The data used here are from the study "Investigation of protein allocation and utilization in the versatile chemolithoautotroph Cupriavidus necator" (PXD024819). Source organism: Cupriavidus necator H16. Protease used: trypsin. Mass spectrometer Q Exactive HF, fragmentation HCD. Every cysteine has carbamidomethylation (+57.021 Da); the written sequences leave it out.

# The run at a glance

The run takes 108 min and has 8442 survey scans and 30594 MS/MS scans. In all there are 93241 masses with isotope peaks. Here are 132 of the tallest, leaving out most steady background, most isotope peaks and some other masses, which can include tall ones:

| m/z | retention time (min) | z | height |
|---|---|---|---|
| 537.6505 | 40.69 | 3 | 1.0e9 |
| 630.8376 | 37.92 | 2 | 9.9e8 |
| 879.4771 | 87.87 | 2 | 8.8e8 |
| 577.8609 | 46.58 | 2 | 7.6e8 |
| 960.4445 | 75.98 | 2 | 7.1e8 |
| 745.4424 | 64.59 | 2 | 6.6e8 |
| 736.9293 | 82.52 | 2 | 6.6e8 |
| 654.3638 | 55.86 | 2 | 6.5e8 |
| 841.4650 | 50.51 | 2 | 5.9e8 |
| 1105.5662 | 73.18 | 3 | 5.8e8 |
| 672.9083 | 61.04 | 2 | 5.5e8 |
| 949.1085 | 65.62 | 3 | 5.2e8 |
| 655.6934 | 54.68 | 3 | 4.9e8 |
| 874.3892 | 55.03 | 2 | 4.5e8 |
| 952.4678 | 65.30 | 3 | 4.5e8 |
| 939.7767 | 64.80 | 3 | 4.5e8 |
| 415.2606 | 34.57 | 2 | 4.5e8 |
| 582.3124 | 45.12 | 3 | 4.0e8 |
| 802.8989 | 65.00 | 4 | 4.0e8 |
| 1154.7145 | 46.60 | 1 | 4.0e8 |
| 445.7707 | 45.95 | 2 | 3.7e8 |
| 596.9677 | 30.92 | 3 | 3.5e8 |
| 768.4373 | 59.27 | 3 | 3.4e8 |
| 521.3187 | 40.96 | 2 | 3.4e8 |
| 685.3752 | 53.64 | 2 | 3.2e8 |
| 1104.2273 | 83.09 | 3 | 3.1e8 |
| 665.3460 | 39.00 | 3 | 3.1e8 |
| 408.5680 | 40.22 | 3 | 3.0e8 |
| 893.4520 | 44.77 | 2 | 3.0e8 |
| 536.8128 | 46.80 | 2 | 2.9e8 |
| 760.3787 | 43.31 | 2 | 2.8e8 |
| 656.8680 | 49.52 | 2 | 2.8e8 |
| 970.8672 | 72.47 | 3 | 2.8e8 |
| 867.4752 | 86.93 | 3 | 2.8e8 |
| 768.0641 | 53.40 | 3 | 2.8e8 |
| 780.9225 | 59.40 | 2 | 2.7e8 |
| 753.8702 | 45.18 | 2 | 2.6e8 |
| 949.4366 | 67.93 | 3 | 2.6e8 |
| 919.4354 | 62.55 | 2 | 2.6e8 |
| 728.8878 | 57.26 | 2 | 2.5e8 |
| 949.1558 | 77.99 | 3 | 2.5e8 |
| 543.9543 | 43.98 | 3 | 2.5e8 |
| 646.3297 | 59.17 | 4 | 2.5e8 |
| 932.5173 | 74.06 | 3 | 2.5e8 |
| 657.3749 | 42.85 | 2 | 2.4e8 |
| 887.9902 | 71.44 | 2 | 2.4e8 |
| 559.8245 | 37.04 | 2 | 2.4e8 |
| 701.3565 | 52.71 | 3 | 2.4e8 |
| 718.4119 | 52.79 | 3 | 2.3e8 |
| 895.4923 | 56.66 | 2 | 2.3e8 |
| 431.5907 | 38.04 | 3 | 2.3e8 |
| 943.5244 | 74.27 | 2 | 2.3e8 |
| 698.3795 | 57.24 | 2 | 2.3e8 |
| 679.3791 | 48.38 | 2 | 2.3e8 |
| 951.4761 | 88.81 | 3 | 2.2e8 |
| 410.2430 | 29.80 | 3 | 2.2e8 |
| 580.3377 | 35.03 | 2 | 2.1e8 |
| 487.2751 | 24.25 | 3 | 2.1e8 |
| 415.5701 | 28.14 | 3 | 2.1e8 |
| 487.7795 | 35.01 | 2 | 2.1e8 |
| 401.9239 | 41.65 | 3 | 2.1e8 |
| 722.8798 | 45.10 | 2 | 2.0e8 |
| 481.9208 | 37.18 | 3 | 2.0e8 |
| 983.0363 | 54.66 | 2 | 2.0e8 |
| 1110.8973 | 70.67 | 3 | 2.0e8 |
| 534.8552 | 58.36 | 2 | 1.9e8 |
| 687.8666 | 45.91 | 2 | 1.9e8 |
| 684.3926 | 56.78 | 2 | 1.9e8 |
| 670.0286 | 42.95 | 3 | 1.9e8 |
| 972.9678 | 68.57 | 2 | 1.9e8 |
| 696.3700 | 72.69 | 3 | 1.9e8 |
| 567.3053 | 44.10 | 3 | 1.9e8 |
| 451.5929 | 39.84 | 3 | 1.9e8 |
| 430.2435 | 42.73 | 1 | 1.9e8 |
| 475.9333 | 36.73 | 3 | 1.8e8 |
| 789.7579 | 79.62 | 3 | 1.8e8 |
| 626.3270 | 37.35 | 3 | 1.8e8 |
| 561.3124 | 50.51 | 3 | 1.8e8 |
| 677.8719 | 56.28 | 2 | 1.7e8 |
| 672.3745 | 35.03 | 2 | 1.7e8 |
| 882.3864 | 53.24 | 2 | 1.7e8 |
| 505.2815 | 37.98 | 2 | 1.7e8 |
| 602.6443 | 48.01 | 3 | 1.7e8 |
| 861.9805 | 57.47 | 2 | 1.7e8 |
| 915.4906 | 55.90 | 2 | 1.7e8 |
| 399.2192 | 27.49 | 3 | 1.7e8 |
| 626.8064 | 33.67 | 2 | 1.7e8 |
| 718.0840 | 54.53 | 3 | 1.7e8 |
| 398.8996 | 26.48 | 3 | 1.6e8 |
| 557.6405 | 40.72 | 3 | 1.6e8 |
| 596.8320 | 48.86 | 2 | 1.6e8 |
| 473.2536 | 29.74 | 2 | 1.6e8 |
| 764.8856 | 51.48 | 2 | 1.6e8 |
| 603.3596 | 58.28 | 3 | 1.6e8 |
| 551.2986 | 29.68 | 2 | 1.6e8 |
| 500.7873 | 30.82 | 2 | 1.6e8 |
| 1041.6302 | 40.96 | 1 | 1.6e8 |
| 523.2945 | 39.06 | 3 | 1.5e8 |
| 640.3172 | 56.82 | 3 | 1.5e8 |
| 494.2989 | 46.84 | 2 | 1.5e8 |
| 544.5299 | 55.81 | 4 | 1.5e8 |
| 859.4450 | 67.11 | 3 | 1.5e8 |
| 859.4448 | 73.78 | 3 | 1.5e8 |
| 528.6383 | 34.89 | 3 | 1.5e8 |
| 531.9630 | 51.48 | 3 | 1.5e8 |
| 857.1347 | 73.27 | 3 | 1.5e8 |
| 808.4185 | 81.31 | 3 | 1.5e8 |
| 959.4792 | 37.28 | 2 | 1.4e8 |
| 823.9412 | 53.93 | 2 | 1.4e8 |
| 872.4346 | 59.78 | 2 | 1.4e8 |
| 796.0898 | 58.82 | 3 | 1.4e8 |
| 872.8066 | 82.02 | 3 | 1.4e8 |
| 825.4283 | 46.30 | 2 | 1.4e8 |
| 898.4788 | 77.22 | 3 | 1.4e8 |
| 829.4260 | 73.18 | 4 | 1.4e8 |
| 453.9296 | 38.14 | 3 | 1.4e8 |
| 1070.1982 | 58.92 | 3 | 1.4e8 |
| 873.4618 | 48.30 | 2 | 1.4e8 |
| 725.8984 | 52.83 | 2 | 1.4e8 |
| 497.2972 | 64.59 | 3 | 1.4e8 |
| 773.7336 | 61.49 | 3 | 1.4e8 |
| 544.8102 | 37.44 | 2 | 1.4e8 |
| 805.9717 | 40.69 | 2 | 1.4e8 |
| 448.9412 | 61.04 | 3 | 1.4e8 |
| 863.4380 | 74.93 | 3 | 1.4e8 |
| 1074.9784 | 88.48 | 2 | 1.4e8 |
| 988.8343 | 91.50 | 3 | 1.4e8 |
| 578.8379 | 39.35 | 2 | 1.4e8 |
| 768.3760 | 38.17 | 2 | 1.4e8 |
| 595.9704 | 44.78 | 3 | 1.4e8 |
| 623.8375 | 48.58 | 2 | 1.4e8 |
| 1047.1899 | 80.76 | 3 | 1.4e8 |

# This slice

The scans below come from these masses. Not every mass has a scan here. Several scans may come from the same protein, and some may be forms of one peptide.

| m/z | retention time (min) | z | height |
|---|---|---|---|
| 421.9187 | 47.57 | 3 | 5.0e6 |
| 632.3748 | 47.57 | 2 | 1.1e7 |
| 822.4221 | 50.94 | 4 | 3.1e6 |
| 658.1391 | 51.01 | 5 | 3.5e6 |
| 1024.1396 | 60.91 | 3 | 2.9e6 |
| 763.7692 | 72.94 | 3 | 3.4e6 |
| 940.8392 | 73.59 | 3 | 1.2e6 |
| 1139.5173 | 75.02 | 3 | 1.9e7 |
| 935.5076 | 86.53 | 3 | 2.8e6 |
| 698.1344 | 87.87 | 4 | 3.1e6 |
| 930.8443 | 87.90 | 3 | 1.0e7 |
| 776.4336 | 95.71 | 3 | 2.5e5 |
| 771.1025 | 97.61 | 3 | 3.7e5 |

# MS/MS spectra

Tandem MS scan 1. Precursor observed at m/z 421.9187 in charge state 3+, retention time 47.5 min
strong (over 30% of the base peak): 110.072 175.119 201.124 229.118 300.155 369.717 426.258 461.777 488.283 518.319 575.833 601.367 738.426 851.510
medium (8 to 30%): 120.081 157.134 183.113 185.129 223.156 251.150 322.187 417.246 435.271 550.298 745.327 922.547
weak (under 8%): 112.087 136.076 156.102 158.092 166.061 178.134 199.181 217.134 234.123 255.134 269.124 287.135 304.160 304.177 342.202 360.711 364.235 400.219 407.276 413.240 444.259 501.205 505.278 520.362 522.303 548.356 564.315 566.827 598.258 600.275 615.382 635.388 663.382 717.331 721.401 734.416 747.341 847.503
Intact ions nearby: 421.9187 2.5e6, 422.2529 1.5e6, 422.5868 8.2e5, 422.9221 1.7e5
Ranking: {"IDLALHLALER": "near certain, 99%"}
Protein: Hydrogenase maturation factor HypD (hypD, P31903)
Assigned peaks: y5 at 601.367, y6²⁺ at 369.717, y6 at 738.426, b2 at 229.118, a2 at 201.124, y4 at 488.283, y10²⁺ at 575.833, Imm-H at 110.072, int DLA at 300.155, y9²⁺ at 518.319, y8²⁺ at 461.777, y7 at 851.510, y7²⁺ at 426.258, y1 at 175.119, int LH at 251.150, y8 at 922.547, int LA-CO at 157.134, int LA at 185.129, int ALH at 322.187, y3 at 417.246, int LALH at 435.271, int LH-CO at 223.156, b6 at 663.382, y10-H2O²⁺ at 566.827, b4 at 413.240, int LHL at 364.235, y2 at 304.160, y1-NH3 at 158.092, y6-NH3 at 721.401, b3 at 342.202, y2-NH3 at 287.135, y6-H2O²⁺ at 360.711, a6 at 635.388, Imm-R-NH3 at 112.087, y3-NH3 at 400.219, b8 at 847.503

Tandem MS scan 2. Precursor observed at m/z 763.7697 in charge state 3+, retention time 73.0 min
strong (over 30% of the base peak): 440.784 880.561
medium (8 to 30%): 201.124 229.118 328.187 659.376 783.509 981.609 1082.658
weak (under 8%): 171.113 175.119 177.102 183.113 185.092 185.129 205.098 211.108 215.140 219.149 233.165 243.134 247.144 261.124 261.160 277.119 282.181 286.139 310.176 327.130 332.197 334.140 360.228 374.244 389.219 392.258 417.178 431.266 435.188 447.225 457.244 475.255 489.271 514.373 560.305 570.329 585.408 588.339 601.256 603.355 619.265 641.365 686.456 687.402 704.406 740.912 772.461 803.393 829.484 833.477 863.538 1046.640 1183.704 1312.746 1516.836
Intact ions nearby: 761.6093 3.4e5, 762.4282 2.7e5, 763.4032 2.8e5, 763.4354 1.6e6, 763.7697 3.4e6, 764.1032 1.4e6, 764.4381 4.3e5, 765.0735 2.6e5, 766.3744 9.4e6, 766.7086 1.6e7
Ranking: {"EVVFLAIGFETTTPPTALIIR at M+1": "near certain, 99%"}
Protein: Hydrogenase maturation factor HypD (hypD, P31903)
Assigned peaks: y8 at 880.561, y8²⁺ at 440.784, b2 at 229.118, y7 at 783.509, a2 at 201.124, y9 at 981.609, b6 at 659.376, b3 at 328.187, y10 at 1082.658, y11 at 1183.704, b4-H2O at 457.244, y7²⁺ at 392.258, b3-H2O at 310.176, y19³⁺ at 687.402, b4 at 475.255, int FL at 261.160, b5-H2O at 570.329, b7 at 772.461, b6-H2O at 641.365, y1 at 175.119, b8 at 829.484, int FLA at 332.197, y6 at 686.456, int VF at 247.144, int IG at 171.113, b2-H2O at 211.108, int GFE at 334.140, b5 at 588.339, int GF at 205.098, int VFLA at 431.266, int GF-CO at 177.102, y8-NH3 at 863.538, y12 at 1312.746, int FE at 277.119, int VF-CO at 219.149, y5 at 585.408, int GFET at 435.188, int FL-CO at 233.165, y14 at 1516.836, int VFL at 360.228, int IGFE at 447.225, int AIGF at 389.219, y4 at 514.373, int LA at 185.129

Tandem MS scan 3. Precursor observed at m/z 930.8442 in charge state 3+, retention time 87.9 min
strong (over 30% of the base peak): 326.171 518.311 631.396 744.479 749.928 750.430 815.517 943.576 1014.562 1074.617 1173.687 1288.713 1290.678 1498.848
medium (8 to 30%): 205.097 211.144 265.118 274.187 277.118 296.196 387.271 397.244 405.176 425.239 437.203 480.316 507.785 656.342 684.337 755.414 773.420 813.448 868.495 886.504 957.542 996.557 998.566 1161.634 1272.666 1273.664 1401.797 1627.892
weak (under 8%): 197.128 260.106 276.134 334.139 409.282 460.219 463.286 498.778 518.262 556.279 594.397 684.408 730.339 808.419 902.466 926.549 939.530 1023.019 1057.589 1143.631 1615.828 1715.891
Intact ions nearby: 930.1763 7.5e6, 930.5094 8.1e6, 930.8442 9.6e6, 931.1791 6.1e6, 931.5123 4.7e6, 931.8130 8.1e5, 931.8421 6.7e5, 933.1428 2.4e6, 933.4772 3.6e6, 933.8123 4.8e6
Ranking: {"EYGKPVVIAGFEPLDVMQAILMLVR at M+2": "near certain, 99%"}
Protein: Hydrogenase maturation factor HypD (hypD, P31903)
Assigned peaks: y9 at 1074.617, y13 at 1498.848, y8 at 943.576, int PLD at 326.171, y7 at 815.517, b12 at 1290.678, y11 at 1288.713, y5 at 631.396, y6 at 744.479, y4 at 518.311, y10 at 1173.687, b10 at 1014.562, y13²⁺+i at 750.430, y13²⁺ at 749.928, y3 at 387.271, int PLDV at 425.239, b9 at 957.542, y2 at 274.187, b8 at 886.504, b11 at 1161.634, b7 at 773.420, b12-H2O+i at 1273.664, b12-H2O at 1272.666, int PVV at 296.196, y12 at 1401.797, b7-H2O at 755.414, int PL at 211.144, b10-H2O at 996.557, a2 at 265.118, b8-H2O at 868.495, int FE at 277.118, y14 at 1627.892, int AGFE at 405.176, b6-H2O at 656.342, int PLDVMQ at 684.337, b10²⁺ at 507.785, int GF at 205.097, int PVVIA at 480.316, int MQ at 260.106, int PVVI at 409.282, int GFE at 334.139, b15 at 1615.828, int PLDVM at 556.279, int PV at 197.128, b4-H2O at 460.219, y8-NH3 at 926.549, b9-H2O at 939.530, int AGF at 276.134, b10-H2O²⁺ at 498.778, y9-NH3 at 1057.589, b19²⁺ at 1023.019, b15²⁺ at 808.419

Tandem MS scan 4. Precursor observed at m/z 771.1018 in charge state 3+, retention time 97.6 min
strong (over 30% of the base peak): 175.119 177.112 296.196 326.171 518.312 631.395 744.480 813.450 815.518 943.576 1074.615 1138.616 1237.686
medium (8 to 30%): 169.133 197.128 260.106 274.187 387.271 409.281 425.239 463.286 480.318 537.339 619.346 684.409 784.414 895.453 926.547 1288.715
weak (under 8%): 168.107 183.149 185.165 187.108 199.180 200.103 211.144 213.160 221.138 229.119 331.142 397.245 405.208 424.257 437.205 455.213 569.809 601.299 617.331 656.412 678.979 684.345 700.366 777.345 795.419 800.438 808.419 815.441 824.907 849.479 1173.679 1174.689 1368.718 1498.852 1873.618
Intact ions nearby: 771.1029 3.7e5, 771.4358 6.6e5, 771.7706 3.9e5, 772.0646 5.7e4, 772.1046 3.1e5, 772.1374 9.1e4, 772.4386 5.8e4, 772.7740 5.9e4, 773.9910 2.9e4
Ranking: {"PVVIAGFEPLDVMQAILMLVR": "near certain, 99%"}
Protein: Hydrogenase maturation factor HypD (hypD, P31903)
Assigned peaks: b8 at 813.450, y7 at 815.518, y6 at 744.480, y8 at 943.576, int PLD at 326.171, y5 at 631.395, y9 at 1074.615, y4 at 518.312, b11 at 1138.616, b3 at 296.196, y1 at 175.119, b12 at 1237.686, b2 at 197.128, b7 at 684.409, int MQ at 260.106, y2 at 274.187, b5 at 480.318, y3 at 387.271, y11 at 1288.715, b4 at 409.281, y8-NH3 at 926.547, int PLDV at 425.239, a2 at 169.133, b6 at 537.339, int LD at 229.119, int PL-CO at 183.149, y10+i at 1174.689, int EPLD at 455.213, a7 at 656.412, y10 at 1173.679, int MQA at 331.142, int QA at 200.103, int PL at 211.144, int VI at 213.160, int VI-CO at 185.165, y13 at 1498.852, b13 at 1368.718

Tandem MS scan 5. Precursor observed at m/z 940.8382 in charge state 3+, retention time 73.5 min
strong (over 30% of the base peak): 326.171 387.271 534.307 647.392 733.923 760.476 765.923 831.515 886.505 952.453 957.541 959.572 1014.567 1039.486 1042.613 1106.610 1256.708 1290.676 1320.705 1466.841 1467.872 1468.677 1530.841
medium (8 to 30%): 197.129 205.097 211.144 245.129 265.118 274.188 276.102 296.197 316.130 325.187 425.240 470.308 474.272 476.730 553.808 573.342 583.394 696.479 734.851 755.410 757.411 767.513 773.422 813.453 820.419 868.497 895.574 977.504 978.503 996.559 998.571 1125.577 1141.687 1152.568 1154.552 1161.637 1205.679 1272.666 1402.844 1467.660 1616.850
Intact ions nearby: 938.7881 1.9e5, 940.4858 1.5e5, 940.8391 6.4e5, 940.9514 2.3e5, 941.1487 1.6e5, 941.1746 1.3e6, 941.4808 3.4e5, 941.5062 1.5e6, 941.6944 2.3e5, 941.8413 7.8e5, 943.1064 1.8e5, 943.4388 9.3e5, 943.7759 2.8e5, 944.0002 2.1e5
Ranking: {"EYGKPVVIAGFEPLDVM(ox)QAILM(ox)LVR": "near certain, 99%"}
Protein: Hydrogenase maturation factor HypD (hypD, P31903)
Assigned peaks: y13²⁺ at 765.923, b12 at 1290.676, int PLD at 326.171, y5 at 647.392, y8 at 959.572, y9 at 1106.610, y7 at 831.515, y13 at 1530.841, y6 at 760.476, y13-CH4SO at 1466.841, y9-CH4SO at 1042.613, y11 at 1320.705, b10 at 1014.567, y4 at 534.307, y13-CH4SO²⁺ at 733.923, b8 at 886.505, y3 at 387.271, y11-CH4SO at 1256.708, b9 at 957.541, int PV at 197.129, y2 at 274.188, b12-H2O at 1272.666, b7-H2O at 755.410, y7-CH4SO at 767.513, y10 at 1205.679, b11 at 1161.637, b7 at 773.422, y6-CH4SO at 696.479, y5-CH4SO at 583.394, int PVV at 296.197, y8-CH4SO at 895.574, b8-H2O at 868.497, int GF at 205.097, int PLDV at 425.240, int PL at 211.144, y4-CH4SO at 470.308, b10-H2O at 996.559, int M(ox)Q at 276.102, y13-NH3²⁺ at 757.411, a2 at 265.118, y9²⁺ at 553.808

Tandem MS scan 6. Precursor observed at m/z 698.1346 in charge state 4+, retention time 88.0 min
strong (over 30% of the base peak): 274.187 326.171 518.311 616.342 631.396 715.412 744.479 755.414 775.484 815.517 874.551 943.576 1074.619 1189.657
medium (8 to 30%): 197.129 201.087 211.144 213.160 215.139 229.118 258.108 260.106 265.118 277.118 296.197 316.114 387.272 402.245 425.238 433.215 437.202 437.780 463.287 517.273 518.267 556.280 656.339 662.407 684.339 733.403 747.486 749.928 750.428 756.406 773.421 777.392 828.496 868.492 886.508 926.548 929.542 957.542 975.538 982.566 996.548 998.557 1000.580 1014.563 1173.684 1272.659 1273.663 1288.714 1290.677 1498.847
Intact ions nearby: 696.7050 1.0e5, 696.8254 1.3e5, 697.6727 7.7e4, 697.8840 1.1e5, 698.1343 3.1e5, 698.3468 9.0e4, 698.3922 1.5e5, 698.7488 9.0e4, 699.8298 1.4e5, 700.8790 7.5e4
Ranking: {"EYGKPVVIAGFEPLDVMQAILMLVR at M+1": "near certain, 99%"}
Protein: Hydrogenase maturation factor HypD (hypD, P31903)
Assigned peaks: y5 at 631.396, y7 at 815.517, int PLD at 326.171, y4 at 518.311, y6 at 744.479, y8 at 943.576, y9 at 1074.619, b7-H2O at 755.414, y2 at 274.187, b7 at 773.421, y11 at 1288.714, b12 at 1290.677, y3 at 387.272, int PLDV at 425.238, b10 at 1014.563, b8-H2O at 868.492, y13²⁺+i at 750.428, a9 at 929.542, b10-H2O at 996.548, b8 at 886.508, b9 at 957.542, int PVV at 296.197, int PLDVMQ at 684.339, a2 at 265.118, int FE at 277.118, y13²⁺ at 749.928, b12-H2O at 1272.659, b12-H2O+i at 1273.663, int MQ at 260.106, int PV at 197.129, b6-H2O at 656.339, y13 at 1498.847, int PL at 211.144, int PLDVM at 556.280, y8-NH3 at 926.548, int VI at 213.160, y10 at 1173.684, int LD at 229.118

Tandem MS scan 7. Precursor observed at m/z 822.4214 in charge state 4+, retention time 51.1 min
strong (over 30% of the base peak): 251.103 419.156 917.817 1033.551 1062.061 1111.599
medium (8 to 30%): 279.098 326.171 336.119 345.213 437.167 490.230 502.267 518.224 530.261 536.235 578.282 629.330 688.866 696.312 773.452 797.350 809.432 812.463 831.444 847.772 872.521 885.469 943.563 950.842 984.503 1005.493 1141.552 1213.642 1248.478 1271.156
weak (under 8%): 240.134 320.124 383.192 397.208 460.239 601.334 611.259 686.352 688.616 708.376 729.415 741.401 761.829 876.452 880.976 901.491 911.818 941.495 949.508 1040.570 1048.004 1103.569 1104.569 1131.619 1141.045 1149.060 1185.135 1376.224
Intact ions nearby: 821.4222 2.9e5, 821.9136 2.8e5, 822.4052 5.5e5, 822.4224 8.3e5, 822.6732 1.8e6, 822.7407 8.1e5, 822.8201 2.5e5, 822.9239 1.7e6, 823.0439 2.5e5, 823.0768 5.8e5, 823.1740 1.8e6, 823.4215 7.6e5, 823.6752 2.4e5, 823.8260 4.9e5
Ranking: {"DYGTVPIDGFVGPAHVSIVIGTRPYEHFSR": "very likely, 90%"}
Protein: Hydrogenase maturation factor HypD (hypD, P31903)
Assigned peaks: y25³⁺ at 917.817, y19²⁺ at 1062.061, b4-H2O at 419.156, a2 at 251.103, y20²⁺ at 1111.599, y18²⁺ at 1033.551, b2 at 279.098, b5-H2O at 518.224, y23²⁺ at 1271.156, y23³⁺ at 847.772, b4 at 437.167, int PID at 326.171, y22²⁺ at 1213.642, int PIDGFV at 629.330, b3 at 336.119, int PIDGF at 530.261, y14²⁺ at 831.444, y22³⁺ at 809.432, y24³⁺ at 885.469, y26³⁺ at 950.842, b5 at 536.235, y19³⁺ at 708.376, int PIDG at 383.192, y15²⁺ at 880.976, y20³⁺ at 741.401, y21²⁺ at 1185.135, y16²⁺ at 949.508, int DGF at 320.124, y25²⁺ at 1376.224

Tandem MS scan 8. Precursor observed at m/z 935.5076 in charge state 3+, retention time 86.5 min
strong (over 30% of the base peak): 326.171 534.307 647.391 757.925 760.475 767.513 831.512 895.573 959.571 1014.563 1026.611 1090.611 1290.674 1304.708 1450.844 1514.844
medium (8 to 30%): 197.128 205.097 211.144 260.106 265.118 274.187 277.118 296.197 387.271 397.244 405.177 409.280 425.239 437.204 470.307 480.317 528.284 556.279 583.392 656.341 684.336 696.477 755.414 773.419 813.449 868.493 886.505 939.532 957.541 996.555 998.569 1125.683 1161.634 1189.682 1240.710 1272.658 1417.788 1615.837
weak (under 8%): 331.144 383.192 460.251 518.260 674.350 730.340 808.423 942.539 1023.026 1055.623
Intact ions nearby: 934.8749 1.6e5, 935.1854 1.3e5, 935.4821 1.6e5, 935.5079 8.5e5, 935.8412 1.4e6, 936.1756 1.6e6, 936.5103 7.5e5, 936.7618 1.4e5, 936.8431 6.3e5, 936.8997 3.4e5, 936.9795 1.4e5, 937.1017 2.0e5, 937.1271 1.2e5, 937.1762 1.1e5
Relative to scan 5, the neutral mass is about 15.99 Da lighter. Shared peaks include scan 5's b12, y2, y3, y4, y5, y6, y7 and y8. Moved by the same mass, divided by the ion's charge: scan 5's y9 to 1090.611, y10 to 1189.682, y11 to 1304.708, y13 to 1514.844, y13²⁺ to 757.925.
Ranking: {"EYGKPVVIAGFEPLDVMQAILM(ox)LVR": "near certain, 99%"}
Protein: Hydrogenase maturation factor HypD (hypD, P31903)
Assigned peaks: int PLD at 326.171, y9 at 1090.611, y8 at 959.571, b12 at 1290.674, y7 at 831.512, y13 at 1514.844, y6 at 760.475, y5 at 647.391, y11 at 1304.708, y4 at 534.307, b10 at 1014.563, y9-CH4SO at 1026.611, y8-CH4SO at 895.573, y13-CH4SO at 1450.844, y13²⁺ at 757.925, y7-CH4SO at 767.513, int PLDV at 425.239, y2 at 274.187, y10 at 1189.682, b8 at 886.505, b11 at 1161.634, y3 at 387.271, b7 at 773.419, b12-H2O at 1272.658, y6-CH4SO at 696.477, b9 at 957.541, y11-CH4SO at 1240.710, y5-CH4SO at 583.392, b7-H2O at 755.414, y14-H2O²⁺ at 813.449, int PVV at 296.197, b8-H2O at 868.493, int AGFE at 405.177, int PL at 211.144, y4-CH4SO at 470.307, int MQ at 260.106, int PLDVMQ at 684.336, y10-CH4SO at 1125.683, a2 at 265.118, int FE at 277.118, b10-H2O at 996.555, int PVVI at 409.280, y12 at 1417.788, b6-H2O at 656.341, int GF at 205.097, int PLDVM at 556.279, b15 at 1615.837, b9-H2O at 939.532, int PV at 197.128, int PVVIA at 480.317, y8-NH3 at 942.539, b15²⁺ at 808.423, b19²⁺ at 1023.026, b6 at 674.350, int MQA at 331.144

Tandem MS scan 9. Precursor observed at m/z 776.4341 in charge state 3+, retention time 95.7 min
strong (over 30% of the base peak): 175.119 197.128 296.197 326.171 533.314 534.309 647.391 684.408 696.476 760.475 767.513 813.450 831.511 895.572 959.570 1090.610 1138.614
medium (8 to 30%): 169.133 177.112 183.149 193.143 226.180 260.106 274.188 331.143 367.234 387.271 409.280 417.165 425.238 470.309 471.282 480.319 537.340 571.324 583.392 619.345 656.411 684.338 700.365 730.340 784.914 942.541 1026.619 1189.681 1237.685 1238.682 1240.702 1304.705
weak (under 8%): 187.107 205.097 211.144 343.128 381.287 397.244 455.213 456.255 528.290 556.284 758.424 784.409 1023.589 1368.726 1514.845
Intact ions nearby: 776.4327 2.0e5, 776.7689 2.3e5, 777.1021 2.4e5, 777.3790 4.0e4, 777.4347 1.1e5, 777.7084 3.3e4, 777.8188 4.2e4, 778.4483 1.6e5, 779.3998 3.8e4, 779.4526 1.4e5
Against scan 4, the neutral mass is about 16.00 Da heavier. Shared peaks include that scan's b7, b8, b11, b12, b13, y1, y2 and y3. Moved by the same mass: scan 4's y4 to 534.309, y5 to 647.391, y6 to 760.475, y7 to 831.511, y8 to 959.570.
Ranking: {"PVVIAGFEPLDVMQAILM(ox)LVR": "near certain, 99%"}
Protein: Hydrogenase maturation factor HypD (hypD, P31903)
Assigned peaks: int PLD at 326.171, b8 at 813.450, y7 at 831.511, y8 at 959.570, y5 at 647.391, y6 at 760.475, b11 at 1138.614, b3 at 296.197, y1 at 175.119, y4 at 534.309, y8-CH4SO at 895.572, y7-CH4SO at 767.513, y6-CH4SO at 696.476, b7 at 684.408, b2 at 197.128, y9 at 1090.610, b4 at 409.280, b5 at 480.319, y2 at 274.188, y5-CH4SO at 583.392, int MQ at 260.106, y3 at 387.271, b12+i at 1238.682, b12 at 1237.685, y9-CH4SO at 1026.619, a2 at 169.133, int PLDV at 425.238, y4-CH4SO at 470.309, y11 at 1304.705, b6 at 537.340, int PL-CO at 183.149, y11-CH4SO at 1240.702, int PLDVMQ at 684.338, int MQA at 331.143, y10 at 1189.681, y8-NH3 at 942.541, a7 at 656.411, int PL at 211.144, a4 at 381.287, b13 at 1368.726, int EPLD at 455.213, int PLDVM at 556.284, int GF at 205.097, y13 at 1514.845, b10 at 1023.589

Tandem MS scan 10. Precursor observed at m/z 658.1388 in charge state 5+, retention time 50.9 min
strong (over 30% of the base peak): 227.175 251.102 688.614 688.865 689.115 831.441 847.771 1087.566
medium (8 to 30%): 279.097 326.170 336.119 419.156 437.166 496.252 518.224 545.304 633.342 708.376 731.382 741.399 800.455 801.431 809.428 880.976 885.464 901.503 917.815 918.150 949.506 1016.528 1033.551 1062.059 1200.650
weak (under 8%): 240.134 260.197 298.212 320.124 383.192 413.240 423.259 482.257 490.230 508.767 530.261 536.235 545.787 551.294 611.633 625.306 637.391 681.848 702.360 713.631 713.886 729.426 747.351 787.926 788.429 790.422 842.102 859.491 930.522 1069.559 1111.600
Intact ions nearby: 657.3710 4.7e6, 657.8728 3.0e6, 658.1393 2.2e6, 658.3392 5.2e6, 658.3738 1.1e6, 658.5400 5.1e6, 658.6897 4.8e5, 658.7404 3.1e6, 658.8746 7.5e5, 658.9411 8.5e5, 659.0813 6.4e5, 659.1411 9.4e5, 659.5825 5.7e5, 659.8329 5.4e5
Same neutral mass as scan 7, in a different charge state and at about the same time. Shared peaks include scan 7's y19²⁺, y19³⁺, y20²⁺, y20³⁺, y22³⁺, y23³⁺, y24³⁺ and y25³⁺.
Ranking: {"DYGTVPIDGFVGPAHVSIVIGTRPYEHFSR": "near certain, 99%"}
Protein: Hydrogenase maturation factor HypD (hypD, P31903)
Assigned peaks: a2 at 251.102, y23³⁺ at 847.771, y14²⁺ at 831.441, y19³⁺ at 708.376, b4-H2O at 419.156, y19²⁺ at 1062.059, y20³⁺ at 741.399, y15²⁺ at 880.976, b2 at 279.097, y25³⁺+i at 918.150, b5-H2O at 518.224, y22³⁺ at 809.428, y24³⁺ at 885.464, b4 at 437.166, y18²⁺ at 1033.551, int PID at 326.170, b3 at 336.119, y16²⁺ at 949.506, y25³⁺ at 917.815, y16³⁺ at 633.342, y12²⁺ at 731.382, int DGF at 320.124, y20²⁺ at 1111.600, y11²⁺ at 681.848, b5 at 536.235, int PIDGF at 530.261, y21³⁺ at 790.422, y13²⁺+i at 788.429, y10²⁺ at 625.306, int PIDG at 383.192, y13²⁺ at 787.926
Likely interfering peptide: LLADTYTLYLK, charge 2, m/z 657.37; its peaks: b2 at 227.175, y2 at 260.197, b3 at 298.212, b4 at 413.240, y3 at 423.259, y5 at 637.391, y6 at 800.455, y7 at 901.503, y8 at 1016.528, y9 at 1087.566, y10 at 1200.650

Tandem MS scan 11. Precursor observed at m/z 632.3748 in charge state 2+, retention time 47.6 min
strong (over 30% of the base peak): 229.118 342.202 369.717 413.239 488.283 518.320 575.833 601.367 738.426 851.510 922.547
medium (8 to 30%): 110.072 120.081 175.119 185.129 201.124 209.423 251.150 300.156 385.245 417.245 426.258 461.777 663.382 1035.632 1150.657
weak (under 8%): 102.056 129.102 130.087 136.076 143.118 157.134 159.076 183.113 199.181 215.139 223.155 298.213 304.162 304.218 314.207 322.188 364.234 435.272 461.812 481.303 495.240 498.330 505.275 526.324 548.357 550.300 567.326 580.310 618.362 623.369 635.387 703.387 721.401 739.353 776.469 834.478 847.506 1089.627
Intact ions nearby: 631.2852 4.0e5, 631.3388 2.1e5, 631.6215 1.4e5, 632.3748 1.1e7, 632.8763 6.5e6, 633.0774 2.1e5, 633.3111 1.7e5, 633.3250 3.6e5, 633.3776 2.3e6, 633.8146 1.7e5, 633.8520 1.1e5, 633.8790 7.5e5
The same neutral mass as scan 1, in a different charge state and at about the same time. Shared peaks include scan 1's y6, y6²⁺, y7, y7²⁺, y8, y8²⁺, y9²⁺ and y10²⁺.
Ranking: {"IDLALHLALER": "near certain, 99%"}
Protein: Hydrogenase maturation factor HypD (hypD, P31903)
Assigned peaks: y6 at 738.426, y5 at 601.367, y7 at 851.510, y9²⁺ at 518.320, b3 at 342.202, b2 at 229.118, y6²⁺ at 369.717, y4 at 488.283, y8 at 922.547, b4 at 413.239, y10²⁺ at 575.833, y1 at 175.119, y8²⁺ at 461.777, int DLA at 300.156, Imm-H at 110.072, y7²⁺ at 426.258, b6 at 663.382, a2 at 201.124, y9 at 1035.632, int LH at 251.150, int LA at 185.129, y10 at 1150.657, y3 at 417.245, a4 at 385.245, int LA-CO at 157.134, b7 at 776.469, a6 at 635.387, int ALH at 322.188, y2 at 304.162, b5 at 526.324, b8 at 847.506, int LALH at 435.272, p-H2O²⁺ at 623.369, a5 at 498.330, int LH-CO at 223.155, int LHL at 364.234, Imm-E at 102.056, y6-NH3 at 721.401, b10 at 1089.627, int LAL at 298.213, a3 at 314.207, y7-NH3 at 834.478

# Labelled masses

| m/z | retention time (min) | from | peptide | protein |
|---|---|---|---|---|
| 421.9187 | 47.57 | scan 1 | IDLALHLALER | hypD |
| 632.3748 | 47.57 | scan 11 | IDLALHLALER | hypD |
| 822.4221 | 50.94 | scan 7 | DYGTVPIDGFVGPAHVSIVIGTRPYEHFSR | hypD |
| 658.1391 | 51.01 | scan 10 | DYGTVPIDGFVGPAHVSIVIGTRPYEHFSR | hypD |
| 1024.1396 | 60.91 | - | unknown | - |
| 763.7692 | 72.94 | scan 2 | EVVFLAIGFETTTPPTALIIR at M+1 | hypD |
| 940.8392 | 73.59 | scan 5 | EYGKPVVIAGFEPLDVM(ox)QAILM(ox)LVR | hypD |
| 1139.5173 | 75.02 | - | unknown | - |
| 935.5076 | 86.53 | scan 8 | EYGKPVVIAGFEPLDVMQAILM(ox)LVR | hypD |
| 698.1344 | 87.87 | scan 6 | EYGKPVVIAGFEPLDVMQAILMLVR at M+1 | hypD |
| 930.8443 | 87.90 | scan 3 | EYGKPVVIAGFEPLDVMQAILMLVR at M+2 | hypD |
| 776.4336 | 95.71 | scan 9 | PVVIAGFEPLDVMQAILM(ox)LVR | hypD |
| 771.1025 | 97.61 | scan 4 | PVVIAGFEPLDVMQAILMLVR | hypD |

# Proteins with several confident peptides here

- Scans 1, 2, 3, 4, 5, 6, 7, 8, 9, 10 and 11: 5 peptides of Hydrogenase maturation factor HypD (hypD, P31903). These scans cover residues 74-84, 135-155 and 189-243 of its 379 residues.